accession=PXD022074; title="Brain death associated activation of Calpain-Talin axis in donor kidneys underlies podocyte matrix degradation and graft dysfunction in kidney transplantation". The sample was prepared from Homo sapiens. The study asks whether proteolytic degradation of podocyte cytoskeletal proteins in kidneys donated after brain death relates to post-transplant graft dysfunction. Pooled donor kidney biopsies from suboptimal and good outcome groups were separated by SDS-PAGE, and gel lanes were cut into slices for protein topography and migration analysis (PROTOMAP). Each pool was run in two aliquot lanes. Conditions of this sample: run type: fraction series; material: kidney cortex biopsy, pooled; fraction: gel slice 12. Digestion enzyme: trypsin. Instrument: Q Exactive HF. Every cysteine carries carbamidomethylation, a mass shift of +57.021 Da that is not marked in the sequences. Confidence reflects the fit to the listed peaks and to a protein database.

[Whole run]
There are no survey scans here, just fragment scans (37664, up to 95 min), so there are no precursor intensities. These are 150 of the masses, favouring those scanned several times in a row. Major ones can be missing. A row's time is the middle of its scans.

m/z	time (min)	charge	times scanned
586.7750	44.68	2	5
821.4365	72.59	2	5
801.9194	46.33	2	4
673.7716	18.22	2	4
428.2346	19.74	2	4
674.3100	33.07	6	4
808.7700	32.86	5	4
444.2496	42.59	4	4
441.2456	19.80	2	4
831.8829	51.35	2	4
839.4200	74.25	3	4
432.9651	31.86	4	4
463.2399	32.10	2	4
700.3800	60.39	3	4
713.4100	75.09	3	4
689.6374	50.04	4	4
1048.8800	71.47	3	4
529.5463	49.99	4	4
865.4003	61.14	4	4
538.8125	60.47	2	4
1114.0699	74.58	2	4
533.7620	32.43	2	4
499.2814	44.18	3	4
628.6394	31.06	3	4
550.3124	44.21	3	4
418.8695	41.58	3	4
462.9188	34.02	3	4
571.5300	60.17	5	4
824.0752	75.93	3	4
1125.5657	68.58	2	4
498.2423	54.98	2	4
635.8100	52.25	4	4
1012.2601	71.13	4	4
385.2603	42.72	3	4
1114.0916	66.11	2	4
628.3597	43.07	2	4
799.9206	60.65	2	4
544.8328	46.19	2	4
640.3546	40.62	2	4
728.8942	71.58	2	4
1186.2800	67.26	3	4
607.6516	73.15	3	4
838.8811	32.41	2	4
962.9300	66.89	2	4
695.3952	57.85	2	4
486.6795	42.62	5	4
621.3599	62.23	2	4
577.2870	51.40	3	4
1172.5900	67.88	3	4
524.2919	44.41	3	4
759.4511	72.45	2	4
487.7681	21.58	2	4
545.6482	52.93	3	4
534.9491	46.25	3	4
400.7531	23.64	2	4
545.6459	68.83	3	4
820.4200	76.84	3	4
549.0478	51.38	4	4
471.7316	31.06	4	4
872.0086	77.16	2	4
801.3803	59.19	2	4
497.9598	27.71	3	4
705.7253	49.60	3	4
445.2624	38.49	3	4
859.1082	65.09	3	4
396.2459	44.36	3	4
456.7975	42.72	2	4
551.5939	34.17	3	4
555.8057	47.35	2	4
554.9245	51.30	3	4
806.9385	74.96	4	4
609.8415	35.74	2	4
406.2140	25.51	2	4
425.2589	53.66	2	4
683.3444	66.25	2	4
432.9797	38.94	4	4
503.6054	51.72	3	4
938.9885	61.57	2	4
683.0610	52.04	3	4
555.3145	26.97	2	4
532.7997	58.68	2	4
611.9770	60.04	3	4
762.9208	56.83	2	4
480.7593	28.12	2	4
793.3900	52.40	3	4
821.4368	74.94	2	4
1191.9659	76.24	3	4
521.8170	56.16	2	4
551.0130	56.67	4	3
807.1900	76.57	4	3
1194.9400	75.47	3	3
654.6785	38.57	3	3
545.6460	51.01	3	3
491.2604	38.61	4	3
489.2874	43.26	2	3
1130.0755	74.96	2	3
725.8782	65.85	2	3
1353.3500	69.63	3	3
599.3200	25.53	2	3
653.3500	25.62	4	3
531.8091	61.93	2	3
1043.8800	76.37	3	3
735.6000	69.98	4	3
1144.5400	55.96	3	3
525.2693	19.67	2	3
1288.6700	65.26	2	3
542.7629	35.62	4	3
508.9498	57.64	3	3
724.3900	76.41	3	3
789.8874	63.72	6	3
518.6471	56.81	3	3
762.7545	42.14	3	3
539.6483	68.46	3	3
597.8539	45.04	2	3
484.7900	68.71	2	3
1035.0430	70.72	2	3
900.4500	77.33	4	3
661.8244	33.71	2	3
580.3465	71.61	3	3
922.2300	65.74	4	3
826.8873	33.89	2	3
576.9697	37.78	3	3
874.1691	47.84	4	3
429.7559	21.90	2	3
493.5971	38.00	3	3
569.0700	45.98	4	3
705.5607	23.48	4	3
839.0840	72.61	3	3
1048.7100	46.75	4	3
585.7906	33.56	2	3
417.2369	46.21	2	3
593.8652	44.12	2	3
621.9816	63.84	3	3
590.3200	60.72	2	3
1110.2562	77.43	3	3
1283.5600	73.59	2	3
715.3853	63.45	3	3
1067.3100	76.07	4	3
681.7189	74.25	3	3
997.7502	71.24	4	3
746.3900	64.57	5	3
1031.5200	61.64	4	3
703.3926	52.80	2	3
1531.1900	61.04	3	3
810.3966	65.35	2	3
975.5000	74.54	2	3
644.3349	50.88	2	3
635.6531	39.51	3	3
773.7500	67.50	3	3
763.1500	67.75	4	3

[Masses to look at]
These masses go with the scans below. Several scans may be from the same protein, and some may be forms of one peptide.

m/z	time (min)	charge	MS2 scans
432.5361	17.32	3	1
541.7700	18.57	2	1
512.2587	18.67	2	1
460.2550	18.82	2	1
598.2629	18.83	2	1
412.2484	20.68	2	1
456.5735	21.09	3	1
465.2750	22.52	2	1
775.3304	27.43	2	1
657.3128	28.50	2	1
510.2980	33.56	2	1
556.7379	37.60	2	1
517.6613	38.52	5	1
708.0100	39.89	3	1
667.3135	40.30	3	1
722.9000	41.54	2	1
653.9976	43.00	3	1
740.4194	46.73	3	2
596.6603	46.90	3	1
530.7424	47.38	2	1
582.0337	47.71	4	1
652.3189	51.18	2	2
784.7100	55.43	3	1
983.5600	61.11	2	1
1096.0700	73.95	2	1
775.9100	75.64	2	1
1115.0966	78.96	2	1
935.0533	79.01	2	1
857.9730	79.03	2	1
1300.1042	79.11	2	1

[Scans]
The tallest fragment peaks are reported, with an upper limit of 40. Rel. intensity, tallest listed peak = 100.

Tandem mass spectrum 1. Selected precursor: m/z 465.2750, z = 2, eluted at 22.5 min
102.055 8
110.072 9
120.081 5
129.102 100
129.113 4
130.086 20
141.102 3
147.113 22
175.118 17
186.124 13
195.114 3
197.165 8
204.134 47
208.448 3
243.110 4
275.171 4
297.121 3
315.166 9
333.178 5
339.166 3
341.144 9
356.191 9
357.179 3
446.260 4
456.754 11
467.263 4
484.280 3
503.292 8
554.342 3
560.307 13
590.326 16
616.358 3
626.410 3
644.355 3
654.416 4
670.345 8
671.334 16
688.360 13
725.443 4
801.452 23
Peptide call: KLQNLEGK (confidence 0.99)
Protein: ADP-ribosylation factor GTPase-activating protein 2 (ARFGAP2, Q8N6H7)
Assignments: y1 = 147.113, y2 = 204.134, y3 = 333.178, y4 = 446.260, y5 = 560.307, y6 = 688.360, y7 = 801.452, b4 = 484.280, y1-18 = 129.102, y1-17 = 130.086, y2-18 = 186.124, y3-18 = 315.166, y6-18 = 670.345, y6-17 = 671.334, b4-17 = 467.263, parent-17(2+) = 456.754, internal QN = 243.110, internal NLE-18 = 339.166, internal LQN = 356.191, internal NLE = 357.179, imm. E = 102.055

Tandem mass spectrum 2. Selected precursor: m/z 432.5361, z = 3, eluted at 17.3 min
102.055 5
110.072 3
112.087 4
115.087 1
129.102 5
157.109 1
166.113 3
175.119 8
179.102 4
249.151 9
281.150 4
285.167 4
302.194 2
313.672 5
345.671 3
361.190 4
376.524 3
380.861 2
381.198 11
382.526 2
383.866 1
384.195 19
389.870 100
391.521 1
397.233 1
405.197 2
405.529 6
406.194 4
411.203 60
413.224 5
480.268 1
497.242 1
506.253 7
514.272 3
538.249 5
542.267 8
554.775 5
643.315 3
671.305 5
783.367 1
Peptide call: RQQEEM(ox)M(ox)RR (confidence 0.90)
Protein: Non-POU domain-containing octamer-binding protein (NONO, Q15233)
Assignments: y1 = 175.119, y2(2+) = 166.113, b2 = 285.167, b3 = 413.224, b4 = 542.267, b5 = 671.305, y1-18 = 157.109, a4 = 514.272, a5 = 643.315, parent-64(3+) = 411.203, imm. E = 102.055, imm. R-17 = 112.087

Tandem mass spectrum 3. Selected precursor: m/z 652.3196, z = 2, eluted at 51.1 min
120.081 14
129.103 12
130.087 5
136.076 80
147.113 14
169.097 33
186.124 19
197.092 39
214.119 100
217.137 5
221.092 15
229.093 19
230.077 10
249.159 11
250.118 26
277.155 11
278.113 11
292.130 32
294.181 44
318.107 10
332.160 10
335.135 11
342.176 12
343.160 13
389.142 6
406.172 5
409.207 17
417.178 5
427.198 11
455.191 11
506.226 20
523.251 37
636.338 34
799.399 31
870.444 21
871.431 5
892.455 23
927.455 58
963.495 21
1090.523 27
Peptide call: VNYGAYINDFK (confidence 0.99)
Protein: Beta-galactosidase (GLB1, P16278)
Assignments: y1 = 147.113, y2 = 294.181, y3 = 409.207, y4 = 523.251, y5 = 636.338, y6 = 799.399, y7 = 870.444, y8 = 927.455, y9 = 1090.523, b2 = 214.119, y1-18 = 129.103, y1-17 = 130.087, y2-17 = 277.155, y4-17 = 506.226, b2-17 = 197.092, b4-17 = 417.178, a2 = 186.124, internal YG = 221.092, internal ND = 230.077, internal NY-28 = 250.118, internal NY = 278.113, internal YGA = 292.130, internal NYG = 335.135, internal IND = 343.160, internal NYGA = 406.172, internal YGAY = 455.191, imm. F = 120.081, imm. Y = 136.076

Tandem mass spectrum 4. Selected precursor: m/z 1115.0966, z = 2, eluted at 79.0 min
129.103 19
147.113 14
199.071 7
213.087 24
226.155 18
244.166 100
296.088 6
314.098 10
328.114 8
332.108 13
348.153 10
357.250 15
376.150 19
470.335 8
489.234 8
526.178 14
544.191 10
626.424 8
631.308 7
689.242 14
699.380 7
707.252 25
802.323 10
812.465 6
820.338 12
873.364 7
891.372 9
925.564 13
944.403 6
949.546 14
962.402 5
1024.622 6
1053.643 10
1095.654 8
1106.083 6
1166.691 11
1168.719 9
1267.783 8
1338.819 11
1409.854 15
Peptide call: (ac)-SSDPDYLAAVDKWLGVLLPK (confidence 0.85)
Protein: Beta-galactosidase (GLB1, P16278)
Assignments: y1 = 147.113, y2 = 244.166, y3 = 357.250, y4 = 470.335, y6 = 626.424, y10 = 1168.719, y11 = 1267.783, y12 = 1338.819, y13 = 1409.854, y17(2+) = 949.546, b3 = 332.108, b5 = 544.191, b6 = 707.252, b7 = 820.338, b8 = 891.372, b9 = 962.402, y1-18 = 129.103, y2-18 = 226.155, b2-18 = 199.071, b3-18 = 314.098, b5-18 = 526.178, b6-18 = 689.242, b7-18 = 802.323, b8-18 = 873.364, b9-18 = 944.403, parent-18(2+) = 1106.083, internal DP = 213.087, internal DPD = 328.114, internal PDY = 376.150, internal PDYL = 489.234, internal PDYLAA = 631.308

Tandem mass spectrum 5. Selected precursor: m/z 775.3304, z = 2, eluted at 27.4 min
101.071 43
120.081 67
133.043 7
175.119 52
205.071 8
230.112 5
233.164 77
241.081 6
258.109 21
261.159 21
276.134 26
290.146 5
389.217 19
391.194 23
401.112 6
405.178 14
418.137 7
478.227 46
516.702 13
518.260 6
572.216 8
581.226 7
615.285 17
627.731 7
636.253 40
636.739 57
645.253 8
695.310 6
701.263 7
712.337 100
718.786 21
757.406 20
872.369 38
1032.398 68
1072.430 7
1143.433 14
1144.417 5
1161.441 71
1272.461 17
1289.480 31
Peptide call: LFQECCPHSTDR (confidence 0.99)
Protein: Heterogeneous nuclear ribonucleoprotein K (HNRNPK, P61978)
Assignments: y1 = 175.119, y2 = 290.146, y3 = 391.194, y4 = 478.227, y5 = 615.285, y6 = 712.337, y7 = 872.369, y8 = 1032.398, y8(2+) = 516.702, y9 = 1161.441, y9(2+) = 581.226, y10(2+) = 645.253, y11(2+) = 718.786, b2 = 261.159, b3 = 389.217, b4 = 518.260, b8 = 1072.430, y6-17 = 695.310, y9-18 = 1143.433, y9-17 = 1144.417, y9-18(2+) = 572.216, y10-17 = 1272.461, y10-18(2+) = 636.253, y10-17(2+) = 636.739, a2 = 233.164, internal QE-28 = 230.112, internal QE = 258.109, internal FQ = 276.134, internal FQE = 405.178, internal QEC = 418.137, imm. Q = 101.071, imm. F = 120.081, imm. C(cam) = 133.043

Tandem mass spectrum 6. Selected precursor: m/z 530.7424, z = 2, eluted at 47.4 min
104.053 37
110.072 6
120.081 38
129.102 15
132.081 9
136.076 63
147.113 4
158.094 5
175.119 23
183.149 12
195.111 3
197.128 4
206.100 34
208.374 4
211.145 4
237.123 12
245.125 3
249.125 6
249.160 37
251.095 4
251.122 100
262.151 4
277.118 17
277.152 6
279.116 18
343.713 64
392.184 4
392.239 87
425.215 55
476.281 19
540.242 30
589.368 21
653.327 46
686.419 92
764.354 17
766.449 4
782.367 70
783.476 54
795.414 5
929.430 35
Peptide call: MFEIDYSR (confidence 0.99)
Protein: Beta-galactosidase (GLB1, P16278)
Assignments: y1 = 175.119, y2 = 262.151, y3 = 425.215, y4 = 540.242, y5 = 653.327, y6 = 782.367, y7 = 929.430, b2 = 279.116, y1-17 = 158.094, y2-17 = 245.125, y6-18 = 764.354, a2 = 251.122, internal FE-28 = 249.125, internal FE = 277.118, internal IDY = 392.184, imm. M = 104.053, imm. F = 120.081, imm. Y = 136.076

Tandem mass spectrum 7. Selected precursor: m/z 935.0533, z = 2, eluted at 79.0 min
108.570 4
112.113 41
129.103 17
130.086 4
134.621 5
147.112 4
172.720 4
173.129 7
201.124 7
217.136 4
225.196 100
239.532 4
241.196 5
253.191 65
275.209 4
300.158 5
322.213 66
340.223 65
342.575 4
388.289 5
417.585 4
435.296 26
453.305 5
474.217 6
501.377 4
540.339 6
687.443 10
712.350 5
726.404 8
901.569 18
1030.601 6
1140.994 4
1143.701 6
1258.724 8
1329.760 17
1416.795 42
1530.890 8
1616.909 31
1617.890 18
Peptide call: (+26)-ILSISADIETIGEILKK (confidence 0.85)
Protein: Heterogeneous nuclear ribonucleoprotein K (HNRNPK, P61978)
Assignments: y1 = 147.112, y2 = 275.209, y3 = 388.289, y4 = 501.377, y6 = 687.443, y8 = 901.569, y10 = 1143.701, y11 = 1258.724, y12 = 1329.760, y13 = 1416.795, y15 = 1616.909, b2 = 253.191, b3 = 340.223, b4 = 453.305, b5 = 540.339, b7 = 726.404, y1-18 = 129.103, y1-17 = 130.086, b3-18 = 322.213, b4-18 = 435.296, a1 = 112.113, a2 = 225.196, internal LS-28 = 173.129, internal LS = 201.124, internal ADI = 300.158

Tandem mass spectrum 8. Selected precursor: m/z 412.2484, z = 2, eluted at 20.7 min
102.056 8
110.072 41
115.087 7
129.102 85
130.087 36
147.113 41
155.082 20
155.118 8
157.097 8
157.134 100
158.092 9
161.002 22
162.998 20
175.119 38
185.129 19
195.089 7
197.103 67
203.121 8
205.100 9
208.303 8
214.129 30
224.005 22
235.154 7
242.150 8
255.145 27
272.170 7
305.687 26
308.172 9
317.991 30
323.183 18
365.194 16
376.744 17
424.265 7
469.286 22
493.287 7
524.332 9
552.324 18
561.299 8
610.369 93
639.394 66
Peptide call: GRPLQPR (confidence 0.95)
Protein: Peroxisomal leader peptide-processing protease (TYSND1, Q2T9J0)
Assignments: y1 = 175.119, y2 = 272.170, y5 = 610.369, y5(2+) = 305.687, b2 = 214.129, b4 = 424.265, b5 = 552.324, y1-17 = 158.092, y2-17 = 255.145, b2-17 = 197.103, a5 = 524.332

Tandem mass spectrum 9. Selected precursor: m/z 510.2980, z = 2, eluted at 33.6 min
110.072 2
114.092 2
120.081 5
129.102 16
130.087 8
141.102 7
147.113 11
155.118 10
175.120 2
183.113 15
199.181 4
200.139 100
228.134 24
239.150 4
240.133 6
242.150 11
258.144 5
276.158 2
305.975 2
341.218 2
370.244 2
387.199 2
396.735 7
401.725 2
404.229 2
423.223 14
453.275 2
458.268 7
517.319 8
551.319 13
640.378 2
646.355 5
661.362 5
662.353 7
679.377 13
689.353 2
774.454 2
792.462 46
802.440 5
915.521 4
Peptide call: NIIQKFEK (confidence 0.99)
Protein: Beta-galactosidase (GLB1, P16278)
Assignments: y1 = 147.113, y2 = 276.158, y3 = 423.223, y4 = 551.319, y5 = 679.377, y6 = 792.462, y6(2+) = 396.735, y7(2+) = 453.275, b2 = 228.134, b3 = 341.218, y1-18 = 129.102, y1-17 = 130.087, y2-18 = 258.144, y5-18 = 661.362, y5-17 = 662.353, y6-18 = 774.454, a2 = 200.139, internal IQ = 242.150, internal IQK = 370.244, internal QKF = 404.229, imm. F = 120.081

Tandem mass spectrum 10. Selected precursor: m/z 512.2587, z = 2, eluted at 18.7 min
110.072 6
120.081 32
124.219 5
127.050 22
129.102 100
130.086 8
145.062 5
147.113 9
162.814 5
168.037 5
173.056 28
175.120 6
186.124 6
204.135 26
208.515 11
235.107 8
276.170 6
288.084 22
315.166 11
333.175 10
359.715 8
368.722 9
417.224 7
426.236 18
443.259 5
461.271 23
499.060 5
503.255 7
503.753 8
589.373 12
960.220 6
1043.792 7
Peptide call: GDDFKKEGK (confidence 0.99)
Protein: UBX domain-containing protein 4 (UBXN4, Q92575)
Assignments: y1 = 147.113, y2 = 204.135, y3 = 333.175, y4 = 461.271, y5 = 589.373, y6(2+) = 368.722, y7(2+) = 426.236, b2 = 173.056, b3 = 288.084, y1-18 = 129.102, y1-17 = 130.086, y2-18 = 186.124, y3-18 = 315.166, y4-18 = 443.259, y6-18(2+) = 359.715, y7-18(2+) = 417.224, a2 = 145.062, parent-18(2+) = 503.255, parent-17(2+) = 503.753, internal FK = 276.170, imm. F = 120.081

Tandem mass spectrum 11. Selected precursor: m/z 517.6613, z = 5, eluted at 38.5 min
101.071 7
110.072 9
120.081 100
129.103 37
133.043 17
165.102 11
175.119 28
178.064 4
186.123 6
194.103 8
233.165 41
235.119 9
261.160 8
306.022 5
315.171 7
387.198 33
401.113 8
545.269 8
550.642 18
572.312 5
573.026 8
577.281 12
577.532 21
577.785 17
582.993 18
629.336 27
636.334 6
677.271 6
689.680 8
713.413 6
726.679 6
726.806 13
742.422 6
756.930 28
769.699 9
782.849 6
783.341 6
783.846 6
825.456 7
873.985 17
Peptide call: LFQECCPHSTDRVVLIGGKPDR (confidence 0.99)
Protein: Heterogeneous nuclear ribonucleoprotein K (HNRNPK, P61978)
Assignments: y1 = 175.119, y3 = 387.198, y3(2+) = 194.103, y5 = 572.312, y6 = 629.336, y6(2+) = 315.171, y7 = 742.422, y13(2+) = 713.413, y14(2+) = 756.930, y15(2+) = 825.456, y15(3+) = 550.642, y16(2+) = 873.985, y16(3+) = 582.993, y17(3+) = 636.334, y18(3+) = 689.680, b2 = 261.160, a2 = 233.165, internal GK = 186.123, internal PH = 235.119, imm. Q = 101.071, imm. H = 110.072, imm. F = 120.081, imm. C(cam) = 133.043

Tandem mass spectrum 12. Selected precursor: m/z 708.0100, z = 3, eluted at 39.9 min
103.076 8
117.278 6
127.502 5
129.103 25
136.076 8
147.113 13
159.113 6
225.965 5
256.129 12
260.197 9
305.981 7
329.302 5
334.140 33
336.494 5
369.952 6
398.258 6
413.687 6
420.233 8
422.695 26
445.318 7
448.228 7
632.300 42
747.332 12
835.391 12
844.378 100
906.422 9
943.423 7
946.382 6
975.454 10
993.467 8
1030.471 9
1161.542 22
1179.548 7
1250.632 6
Peptide call: ALRTDYN(deam)ASVSVPDSSGPER (confidence 0.85)
Protein: Heterogeneous nuclear ribonucleoprotein K (HNRNPK, P61978)
Assignments: y6 = 632.300, y7 = 747.332, y8 = 844.378, y8(2+) = 422.695, y10 = 1030.471, b7 = 835.391, b8 = 906.422, b9 = 993.467, b11 = 1179.548, y8-18(2+) = 413.687, b9-18 = 975.454, b11-18 = 1161.542, imm. Y = 136.076

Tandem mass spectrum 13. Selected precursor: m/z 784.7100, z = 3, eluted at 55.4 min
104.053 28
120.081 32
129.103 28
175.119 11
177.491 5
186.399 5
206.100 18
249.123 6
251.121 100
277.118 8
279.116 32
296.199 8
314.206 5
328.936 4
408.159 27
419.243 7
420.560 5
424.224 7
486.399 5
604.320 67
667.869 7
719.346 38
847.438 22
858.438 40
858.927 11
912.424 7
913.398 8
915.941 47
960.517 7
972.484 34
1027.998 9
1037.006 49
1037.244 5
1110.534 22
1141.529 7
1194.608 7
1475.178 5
Peptide call: MFEIDYSRDSFLKDGQPFR picked at isotope +1 (confidence 0.99)
Protein: Beta-galactosidase (GLB1, P16278)
Assignments: y1 = 175.119, y3 = 419.243, y5 = 604.320, y6 = 719.346, y7 = 847.438, y7(2+) = 424.224, y8 = 960.517, y15(2+) = 915.941, y16(2+) = 972.484, y17(2+) = 1037.006, y18(2+) = 1110.534, b2 = 279.116, b3 = 408.159, y17-18(2+) = 1027.998, a2 = 251.121, internal FE-28 = 249.123, internal FE = 277.118, imm. M = 104.053, imm. F = 120.081

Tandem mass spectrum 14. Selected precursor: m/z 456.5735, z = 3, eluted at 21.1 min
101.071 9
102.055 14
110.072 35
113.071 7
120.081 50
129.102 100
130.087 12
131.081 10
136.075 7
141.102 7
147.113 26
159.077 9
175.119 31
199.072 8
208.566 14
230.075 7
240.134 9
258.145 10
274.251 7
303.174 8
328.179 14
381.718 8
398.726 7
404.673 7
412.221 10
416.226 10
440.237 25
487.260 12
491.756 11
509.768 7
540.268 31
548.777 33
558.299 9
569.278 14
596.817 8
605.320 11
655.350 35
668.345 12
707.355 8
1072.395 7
Peptide call: GTLNGEKVEHQR (confidence 0.99)
Protein: Ubiquitin carboxyl-terminal hydrolase 30 (USP30, Q70CQ3)
Assignments: y1 = 175.119, y2 = 303.174, y3 = 440.237, y4 = 569.278, y5 = 668.345, y6(2+) = 398.726, y8(2+) = 491.756, y9(2+) = 548.777, y10(2+) = 605.320, b2 = 159.077, y9-17(2+) = 540.268, a2 = 131.081, imm. Q = 101.071, imm. E = 102.055, imm. H = 110.072

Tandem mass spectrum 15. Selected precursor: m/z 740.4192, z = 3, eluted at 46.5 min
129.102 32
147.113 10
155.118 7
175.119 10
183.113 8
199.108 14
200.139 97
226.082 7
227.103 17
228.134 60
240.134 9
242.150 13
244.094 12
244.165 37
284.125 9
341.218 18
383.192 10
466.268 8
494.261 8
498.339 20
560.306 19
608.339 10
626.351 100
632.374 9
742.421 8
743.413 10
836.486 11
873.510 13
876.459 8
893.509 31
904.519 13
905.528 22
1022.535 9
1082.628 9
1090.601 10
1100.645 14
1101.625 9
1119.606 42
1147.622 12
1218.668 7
Compared with scan 9, this peptide measures about 1199.65 Da heavier. Shared peaks include scan 9's b2, b3 and y1.
Peptide call: NIIQKFEKVPEGPIPPSTPK (confidence 0.99)
Protein: Beta-galactosidase (GLB1, P16278)
Assignments: y1 = 147.113, y2 = 244.165, y6 = 626.351, y8 = 836.486, y9 = 893.509, y11 = 1119.606, y11(2+) = 560.306, y12 = 1218.668, b2 = 228.134, b3 = 341.218, b9 = 1100.645, y1-18 = 129.102, y6-18 = 608.339, b9-18 = 1082.628, a2 = 200.139, internal TP = 199.108, internal PE = 227.103, internal IQ = 242.150, internal PEG = 284.125, internal VPEG = 383.192, internal PEGPI = 494.261

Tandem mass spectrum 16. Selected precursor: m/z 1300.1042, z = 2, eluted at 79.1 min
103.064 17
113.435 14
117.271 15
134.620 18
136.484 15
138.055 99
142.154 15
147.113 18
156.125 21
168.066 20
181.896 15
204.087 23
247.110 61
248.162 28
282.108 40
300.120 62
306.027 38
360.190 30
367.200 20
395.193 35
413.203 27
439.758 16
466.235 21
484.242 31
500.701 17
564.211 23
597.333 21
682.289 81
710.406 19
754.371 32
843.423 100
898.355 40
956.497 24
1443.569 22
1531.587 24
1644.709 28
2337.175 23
Peptide call: (+26)-YGLPDSLAILSEMGEVTDGMMDTK (confidence 0.40)
Protein: PAT complex subunit CCDC47 (CCDC47, Q96A33), if the peptide is right
Assignments: y1 = 147.113, y2 = 248.162, y6 = 682.289, y8 = 898.355, y13 = 1443.569, b2 = 247.110, b3 = 360.190, b8 = 843.423, b9 = 956.497, b7-18 = 754.371, internal PDS-18 = 282.108, internal PDS = 300.120, internal LPDS = 413.203, internal PDSLA = 484.242

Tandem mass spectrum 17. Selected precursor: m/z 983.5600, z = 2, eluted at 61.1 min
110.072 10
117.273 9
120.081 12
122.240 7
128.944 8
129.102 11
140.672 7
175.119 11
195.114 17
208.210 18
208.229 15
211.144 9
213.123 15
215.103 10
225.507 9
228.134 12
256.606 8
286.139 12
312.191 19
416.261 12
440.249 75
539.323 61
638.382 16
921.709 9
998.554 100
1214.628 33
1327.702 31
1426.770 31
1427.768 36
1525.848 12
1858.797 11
Peptide call: TARPLVSELLRGDEPRR picked at isotope +1 (confidence 0.50)
Protein: Isoform 2 of Acid-sensing ion channel 2 (ASIC2, Q16515-2), if the peptide is right
Assignments: y1 = 175.119, y8 = 998.554, y11 = 1327.702, y12 = 1426.770, b5 = 539.323, b12-18(2+) = 638.382, y12 M+1 = 1427.768

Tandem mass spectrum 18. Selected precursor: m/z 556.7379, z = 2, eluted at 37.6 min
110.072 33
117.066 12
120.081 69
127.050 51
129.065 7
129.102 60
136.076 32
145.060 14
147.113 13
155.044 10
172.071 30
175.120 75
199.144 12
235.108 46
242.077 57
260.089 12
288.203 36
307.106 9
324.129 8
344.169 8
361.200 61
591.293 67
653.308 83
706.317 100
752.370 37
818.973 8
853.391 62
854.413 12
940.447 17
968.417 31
Peptide call: GSDFDCE(me)LR (confidence 0.90)
Protein: Heterogeneous nuclear ribonucleoprotein K (HNRNPK, P61978)
Assignments: y1 = 175.120, y2 = 288.203, y4 = 591.293, y5 = 706.317, y6 = 853.391, y7 = 968.417, b2 = 145.060, b3 = 260.089, b2-18 = 127.050, b3-18 = 242.077, a2 = 117.066, imm. F = 120.081

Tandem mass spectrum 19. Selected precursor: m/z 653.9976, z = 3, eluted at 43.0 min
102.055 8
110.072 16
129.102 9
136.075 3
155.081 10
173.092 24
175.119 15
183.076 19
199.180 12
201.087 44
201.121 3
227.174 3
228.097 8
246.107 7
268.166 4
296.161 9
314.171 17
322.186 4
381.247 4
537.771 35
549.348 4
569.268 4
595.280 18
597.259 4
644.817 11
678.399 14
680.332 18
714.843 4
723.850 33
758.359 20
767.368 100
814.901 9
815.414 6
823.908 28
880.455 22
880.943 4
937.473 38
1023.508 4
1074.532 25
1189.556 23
Peptide call: EALLSSAVDHGSDEVKFR (confidence 0.99)
Protein: T-complex protein 1 subunit beta (CCT2, P78371)
Assignments: y1 = 175.119, y2 = 322.186, y4 = 549.348, y5 = 678.399, y7 = 880.455, y8 = 937.473, y9 = 1074.532, y9(2+) = 537.771, y10 = 1189.556, y10(2+) = 595.280, y11(2+) = 644.817, y12(2+) = 680.332, y13(2+) = 723.850, y14(2+) = 767.368, y15(2+) = 823.908, b2 = 201.087, b3 = 314.171, b10 = 1023.508, y13-18(2+) = 714.843, y14-18(2+) = 758.359, y15-18(2+) = 814.901, b2-18 = 183.076, b3-18 = 296.161, a1 = 102.055, a2 = 173.092, internal LL-28 = 199.180, internal LS = 201.121, internal LL = 227.174, internal SSA-18 = 228.097, internal SSA = 246.107, imm. H = 110.072

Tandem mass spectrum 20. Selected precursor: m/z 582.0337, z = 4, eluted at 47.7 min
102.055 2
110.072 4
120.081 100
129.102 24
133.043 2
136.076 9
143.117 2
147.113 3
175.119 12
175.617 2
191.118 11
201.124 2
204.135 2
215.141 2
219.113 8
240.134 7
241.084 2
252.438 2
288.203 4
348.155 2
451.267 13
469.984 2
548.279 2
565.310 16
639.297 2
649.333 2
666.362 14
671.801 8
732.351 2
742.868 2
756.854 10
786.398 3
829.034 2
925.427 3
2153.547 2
Peptide call: FAEKYDSDRTELGFTNYIR (confidence 0.99)
Protein: Protein disulfide-isomerase A5 (PDIA5, Q14554)
Assignments: y1 = 175.119, y2 = 288.203, y3 = 451.267, y4 = 565.310, y5 = 666.362, y13(2+) = 786.398, b2 = 219.113, b3 = 348.155, b11(2+) = 671.801, b13(2+) = 756.854, y4-17 = 548.279, y5-17 = 649.333, a2 = 191.118, imm. E = 102.055, imm. F = 120.081, imm. Y = 136.076

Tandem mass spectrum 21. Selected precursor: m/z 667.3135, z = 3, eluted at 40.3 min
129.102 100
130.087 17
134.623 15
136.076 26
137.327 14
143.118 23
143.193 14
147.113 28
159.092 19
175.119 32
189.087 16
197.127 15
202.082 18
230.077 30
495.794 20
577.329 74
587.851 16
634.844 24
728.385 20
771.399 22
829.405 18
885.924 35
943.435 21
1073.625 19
Peptide call: NDNDSWDYTKPYLGRR (confidence 0.90)
Protein: Heterogeneous nuclear ribonucleoprotein L-like (HNRNPLL, Q8WVV9)
Assignments: y1 = 175.119, y8(2+) = 495.794, y9(2+) = 577.329, y10(2+) = 634.844, y12(2+) = 771.399, y14(2+) = 885.924, y15(2+) = 943.435, b2 = 230.077, a2 = 202.082, imm. Y = 136.076, imm. W = 159.092

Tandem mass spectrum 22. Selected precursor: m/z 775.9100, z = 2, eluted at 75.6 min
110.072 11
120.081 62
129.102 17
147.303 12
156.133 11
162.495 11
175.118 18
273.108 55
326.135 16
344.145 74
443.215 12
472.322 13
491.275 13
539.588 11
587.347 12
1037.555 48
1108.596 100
Peptide call: (ac)-TEAVASSLYDILAR (confidence 0.75)
Protein: Beta-galactosidase (GLB1, P16278), if the peptide is right
Assignments: y1 = 175.118, y4 = 472.322, y5 = 587.347, y9 = 1037.555, y10 = 1108.596, b2 = 273.108, b3 = 344.145, b4 = 443.215, b3-18 = 326.135

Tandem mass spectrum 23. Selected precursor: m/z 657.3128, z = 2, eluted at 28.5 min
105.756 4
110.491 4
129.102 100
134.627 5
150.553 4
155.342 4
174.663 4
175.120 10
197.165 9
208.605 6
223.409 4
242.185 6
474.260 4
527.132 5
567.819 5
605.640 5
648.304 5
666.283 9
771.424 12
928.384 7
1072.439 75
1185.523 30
Peptide call: KIGSFDETCTR (confidence 0.99)
Protein: 3-phosphoinositide-dependent protein kinase 1 (PDPK1, O15530) (or a close relative)
Assignments: y1 = 175.120, y5 = 666.283, y7 = 928.384, y9 = 1072.439, y10 = 1185.523, b2 = 242.185, parent-18(2+) = 648.304

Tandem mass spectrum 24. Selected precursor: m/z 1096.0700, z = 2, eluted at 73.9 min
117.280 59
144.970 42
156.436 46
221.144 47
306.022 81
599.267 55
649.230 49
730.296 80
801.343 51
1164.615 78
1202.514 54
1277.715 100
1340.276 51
Peptide call: (+26)-EGTIGDMAILGITESFQVKR (confidence 0.30)
Protein: T-complex protein 1 subunit beta (CCT2, P78371), if the peptide is right
Assignments: y10 = 1164.615, y11 = 1277.715, b6 = 599.267, b7 = 730.296, b8 = 801.343

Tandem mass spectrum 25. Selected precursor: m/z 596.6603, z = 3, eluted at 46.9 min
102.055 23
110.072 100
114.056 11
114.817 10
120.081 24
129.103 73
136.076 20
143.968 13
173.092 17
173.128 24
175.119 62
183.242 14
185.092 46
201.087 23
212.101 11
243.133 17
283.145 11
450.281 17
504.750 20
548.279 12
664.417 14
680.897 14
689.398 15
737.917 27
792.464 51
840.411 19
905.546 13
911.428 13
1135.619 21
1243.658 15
Peptide call: (ac)-AAEPNKTEIQTLFKR (confidence 0.99)
Protein: ADP-ribosylation factor GTPase-activating protein 2 (ARFGAP2, Q8N6H7)
Assignments: y1 = 175.119, y3 = 450.281, y5 = 664.417, y6 = 792.464, y7 = 905.546, y11(2+) = 689.398, y12(2+) = 737.917, b1 = 114.056, b2 = 185.092, imm. E = 102.055, imm. F = 120.081

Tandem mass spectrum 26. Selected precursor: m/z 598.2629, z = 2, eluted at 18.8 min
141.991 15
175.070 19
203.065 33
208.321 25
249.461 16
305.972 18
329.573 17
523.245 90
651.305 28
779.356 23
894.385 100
Peptide call: SDVDQQSSSSR (confidence 0.99)
Protein: SUN domain-containing protein 2 (SUN2, Q9UH99)
Assignments: y5 = 523.245, y6 = 651.305, y7 = 779.356, y8 = 894.385, b2 = 203.065, a2 = 175.070

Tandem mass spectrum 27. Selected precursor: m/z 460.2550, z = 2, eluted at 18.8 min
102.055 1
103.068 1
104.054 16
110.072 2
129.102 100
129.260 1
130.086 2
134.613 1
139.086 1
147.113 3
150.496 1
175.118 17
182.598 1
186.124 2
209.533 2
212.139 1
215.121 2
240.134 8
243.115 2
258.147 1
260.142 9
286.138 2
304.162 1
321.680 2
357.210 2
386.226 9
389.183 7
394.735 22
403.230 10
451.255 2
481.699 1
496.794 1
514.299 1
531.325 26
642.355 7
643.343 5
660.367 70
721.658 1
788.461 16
Peptide call: MKEKVER (confidence 0.99)
Protein: T-complex protein 1 subunit beta (CCT2, P78371)
Assignments: y1 = 175.118, y2 = 304.162, y3 = 403.230, y4 = 531.325, y5 = 660.367, y6 = 788.461, y6(2+) = 394.735, b2 = 260.142, b3 = 389.183, y4-17 = 514.299, y5-18 = 642.355, y5-17 = 643.343, y5-18(2+) = 321.680, b2-17 = 243.115, internal EKV = 357.210, imm. E = 102.055, imm. M = 104.054

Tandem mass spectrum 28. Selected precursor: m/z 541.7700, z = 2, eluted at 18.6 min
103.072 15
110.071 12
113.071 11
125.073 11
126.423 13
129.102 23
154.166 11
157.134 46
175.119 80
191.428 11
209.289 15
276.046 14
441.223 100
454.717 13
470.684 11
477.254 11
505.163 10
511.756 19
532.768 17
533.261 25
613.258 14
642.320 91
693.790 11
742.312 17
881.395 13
Peptide call: ALREGDHER (confidence 0.98)
Protein: Protein disulfide-isomerase A5 (PDIA5, Q14554)
Assignments: y1 = 175.119, y3 = 441.223, y6 = 742.312, b6 = 642.320, b8(2+) = 454.717, y7-17 = 881.395, a2 = 157.134, parent-18(2+) = 532.768, parent-17(2+) = 533.261, imm. H = 110.071

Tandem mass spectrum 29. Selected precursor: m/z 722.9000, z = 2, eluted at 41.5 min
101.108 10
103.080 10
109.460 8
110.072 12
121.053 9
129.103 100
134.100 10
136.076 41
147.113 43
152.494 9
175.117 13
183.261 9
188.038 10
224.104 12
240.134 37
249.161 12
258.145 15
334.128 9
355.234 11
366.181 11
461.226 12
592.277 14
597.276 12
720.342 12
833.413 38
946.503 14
Peptide call: KEIQLLQMANEK (confidence 0.90)
Protein: TBC1 domain family member 24 (TBC1D24, Q9ULP9)
Assignments: y1 = 147.113, y5 = 592.277, y6 = 720.342, y7 = 833.413, y8 = 946.503, b2 = 258.145, y1-18 = 129.103, b2-18 = 240.134, a1 = 101.108, internal IQL = 355.234

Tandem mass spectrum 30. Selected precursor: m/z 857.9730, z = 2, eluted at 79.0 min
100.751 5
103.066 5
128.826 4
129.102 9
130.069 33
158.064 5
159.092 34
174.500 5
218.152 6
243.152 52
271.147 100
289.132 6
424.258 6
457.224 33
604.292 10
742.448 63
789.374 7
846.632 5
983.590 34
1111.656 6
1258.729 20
Peptide call: (+26)-MLWFQGAIPAAIATAK (confidence 0.85)
Protein: UBX domain-containing protein 4 (UBXN4, Q92575)
Assignments: y2 = 218.152, y8 = 742.448, y11 = 983.590, y12 = 1111.656, y13 = 1258.729, b1 = 158.064, b2 = 271.147, b3 = 457.224, b4 = 604.292, b6 = 789.374, y1-18 = 129.102, a1 = 130.069, a2 = 243.152, internal PAAIA = 424.258, imm. W = 159.092

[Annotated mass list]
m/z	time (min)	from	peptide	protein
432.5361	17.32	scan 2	RQQEEM(ox)M(ox)RR	NONO
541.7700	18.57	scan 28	ALREGDHER	PDIA5
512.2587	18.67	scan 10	GDDFKKEGK	UBXN4
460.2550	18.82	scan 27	MKEKVER	CCT2
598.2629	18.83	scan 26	SDVDQQSSSSR	SUN2
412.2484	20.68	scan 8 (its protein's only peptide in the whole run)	GRPLQPR	TYSND1 (rests on one peptide)
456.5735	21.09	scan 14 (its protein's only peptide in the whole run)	GTLNGEKVEHQR	USP30 (rests on one peptide)
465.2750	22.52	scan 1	KLQNLEGK	ARFGAP2
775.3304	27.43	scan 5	LFQECCPHSTDR	HNRNPK
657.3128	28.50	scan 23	KIGSFDETCTR	PDPK1 (or a close relative)
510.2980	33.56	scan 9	NIIQKFEK	GLB1
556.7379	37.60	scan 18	GSDFDCE(me)LR	HNRNPK
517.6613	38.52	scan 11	LFQECCPHSTDRVVLIGGKPDR	HNRNPK
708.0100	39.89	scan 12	ALRTDYN(deam)ASVSVPDSSGPER	HNRNPK
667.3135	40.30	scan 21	NDNDSWDYTKPYLGRR	HNRNPLL
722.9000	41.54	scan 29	KEIQLLQMANEK	TBC1D24
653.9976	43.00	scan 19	EALLSSAVDHGSDEVKFR	CCT2
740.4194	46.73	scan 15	NIIQKFEKVPEGPIPPSTPK	GLB1
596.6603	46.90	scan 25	(ac)-AAEPNKTEIQTLFKR	ARFGAP2
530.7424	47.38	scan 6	MFEIDYSR	GLB1
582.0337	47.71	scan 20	FAEKYDSDRTELGFTNYIR	PDIA5
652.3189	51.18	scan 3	VNYGAYINDFK	GLB1
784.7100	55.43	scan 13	MFEIDYSRDSFLKDGQPFR picked at isotope +1	GLB1
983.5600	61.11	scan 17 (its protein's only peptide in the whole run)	TARPLVSELLRGDEPRR picked at isotope +1 (only a guess)	ASIC2, if the peptide is right (rests on one peptide)
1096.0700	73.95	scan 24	(+26)-EGTIGDMAILGITESFQVKR (only a guess)	CCT2, if the peptide is right
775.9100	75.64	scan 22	(ac)-TEAVASSLYDILAR (uncertain)	GLB1, if the peptide is right
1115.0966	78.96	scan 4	(ac)-SSDPDYLAAVDKWLGVLLPK	GLB1
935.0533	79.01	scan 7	(+26)-ILSISADIETIGEILKK	HNRNPK
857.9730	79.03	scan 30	(+26)-MLWFQGAIPAAIATAK	UBXN4
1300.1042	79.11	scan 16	(+26)-YGLPDSLAILSEMGEVTDGMMDTK (only a guess)	CCDC47, if the peptide is right

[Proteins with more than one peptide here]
- Scans 1 and 25: 2 peptides of ADP-ribosylation factor GTPase-activating protein 2 (ARFGAP2, Q8N6H7). These scans cover residues 2-16 and 291-298 of its 521 residues.
- Scans 3, 4, 6, 9, 13 and 15: 6 peptides of Beta-galactosidase (GLB1, P16278). These scans cover residues 31-49, 149-168, 352-371 and 483-493 of its 677 residues. Scan 22 may belong here too.
- Scans 5, 7, 11, 12 and 18: 5 peptides of Heterogeneous nuclear ribonucleoprotein K (HNRNPK, P61978). These scans cover residues 67-103, 140-148 and 180-201 of its 463 residues.
- Scans 10 and 30: 2 peptides of UBX domain-containing protein 4 (UBXN4, Q92575). These scans cover residues 1-16 and 475-483 of its 508 residues.
- Scans 19 and 27: 2 peptides of T-complex protein 1 subunit beta (CCT2, P78371). These scans cover residues 139-156 and 275-281 of its 535 residues. Scan 24 may belong here too.
- Scans 20 and 28: 2 peptides of Protein disulfide-isomerase A5 (PDIA5, Q14554). These scans cover residues 484-511 of its 519 residues.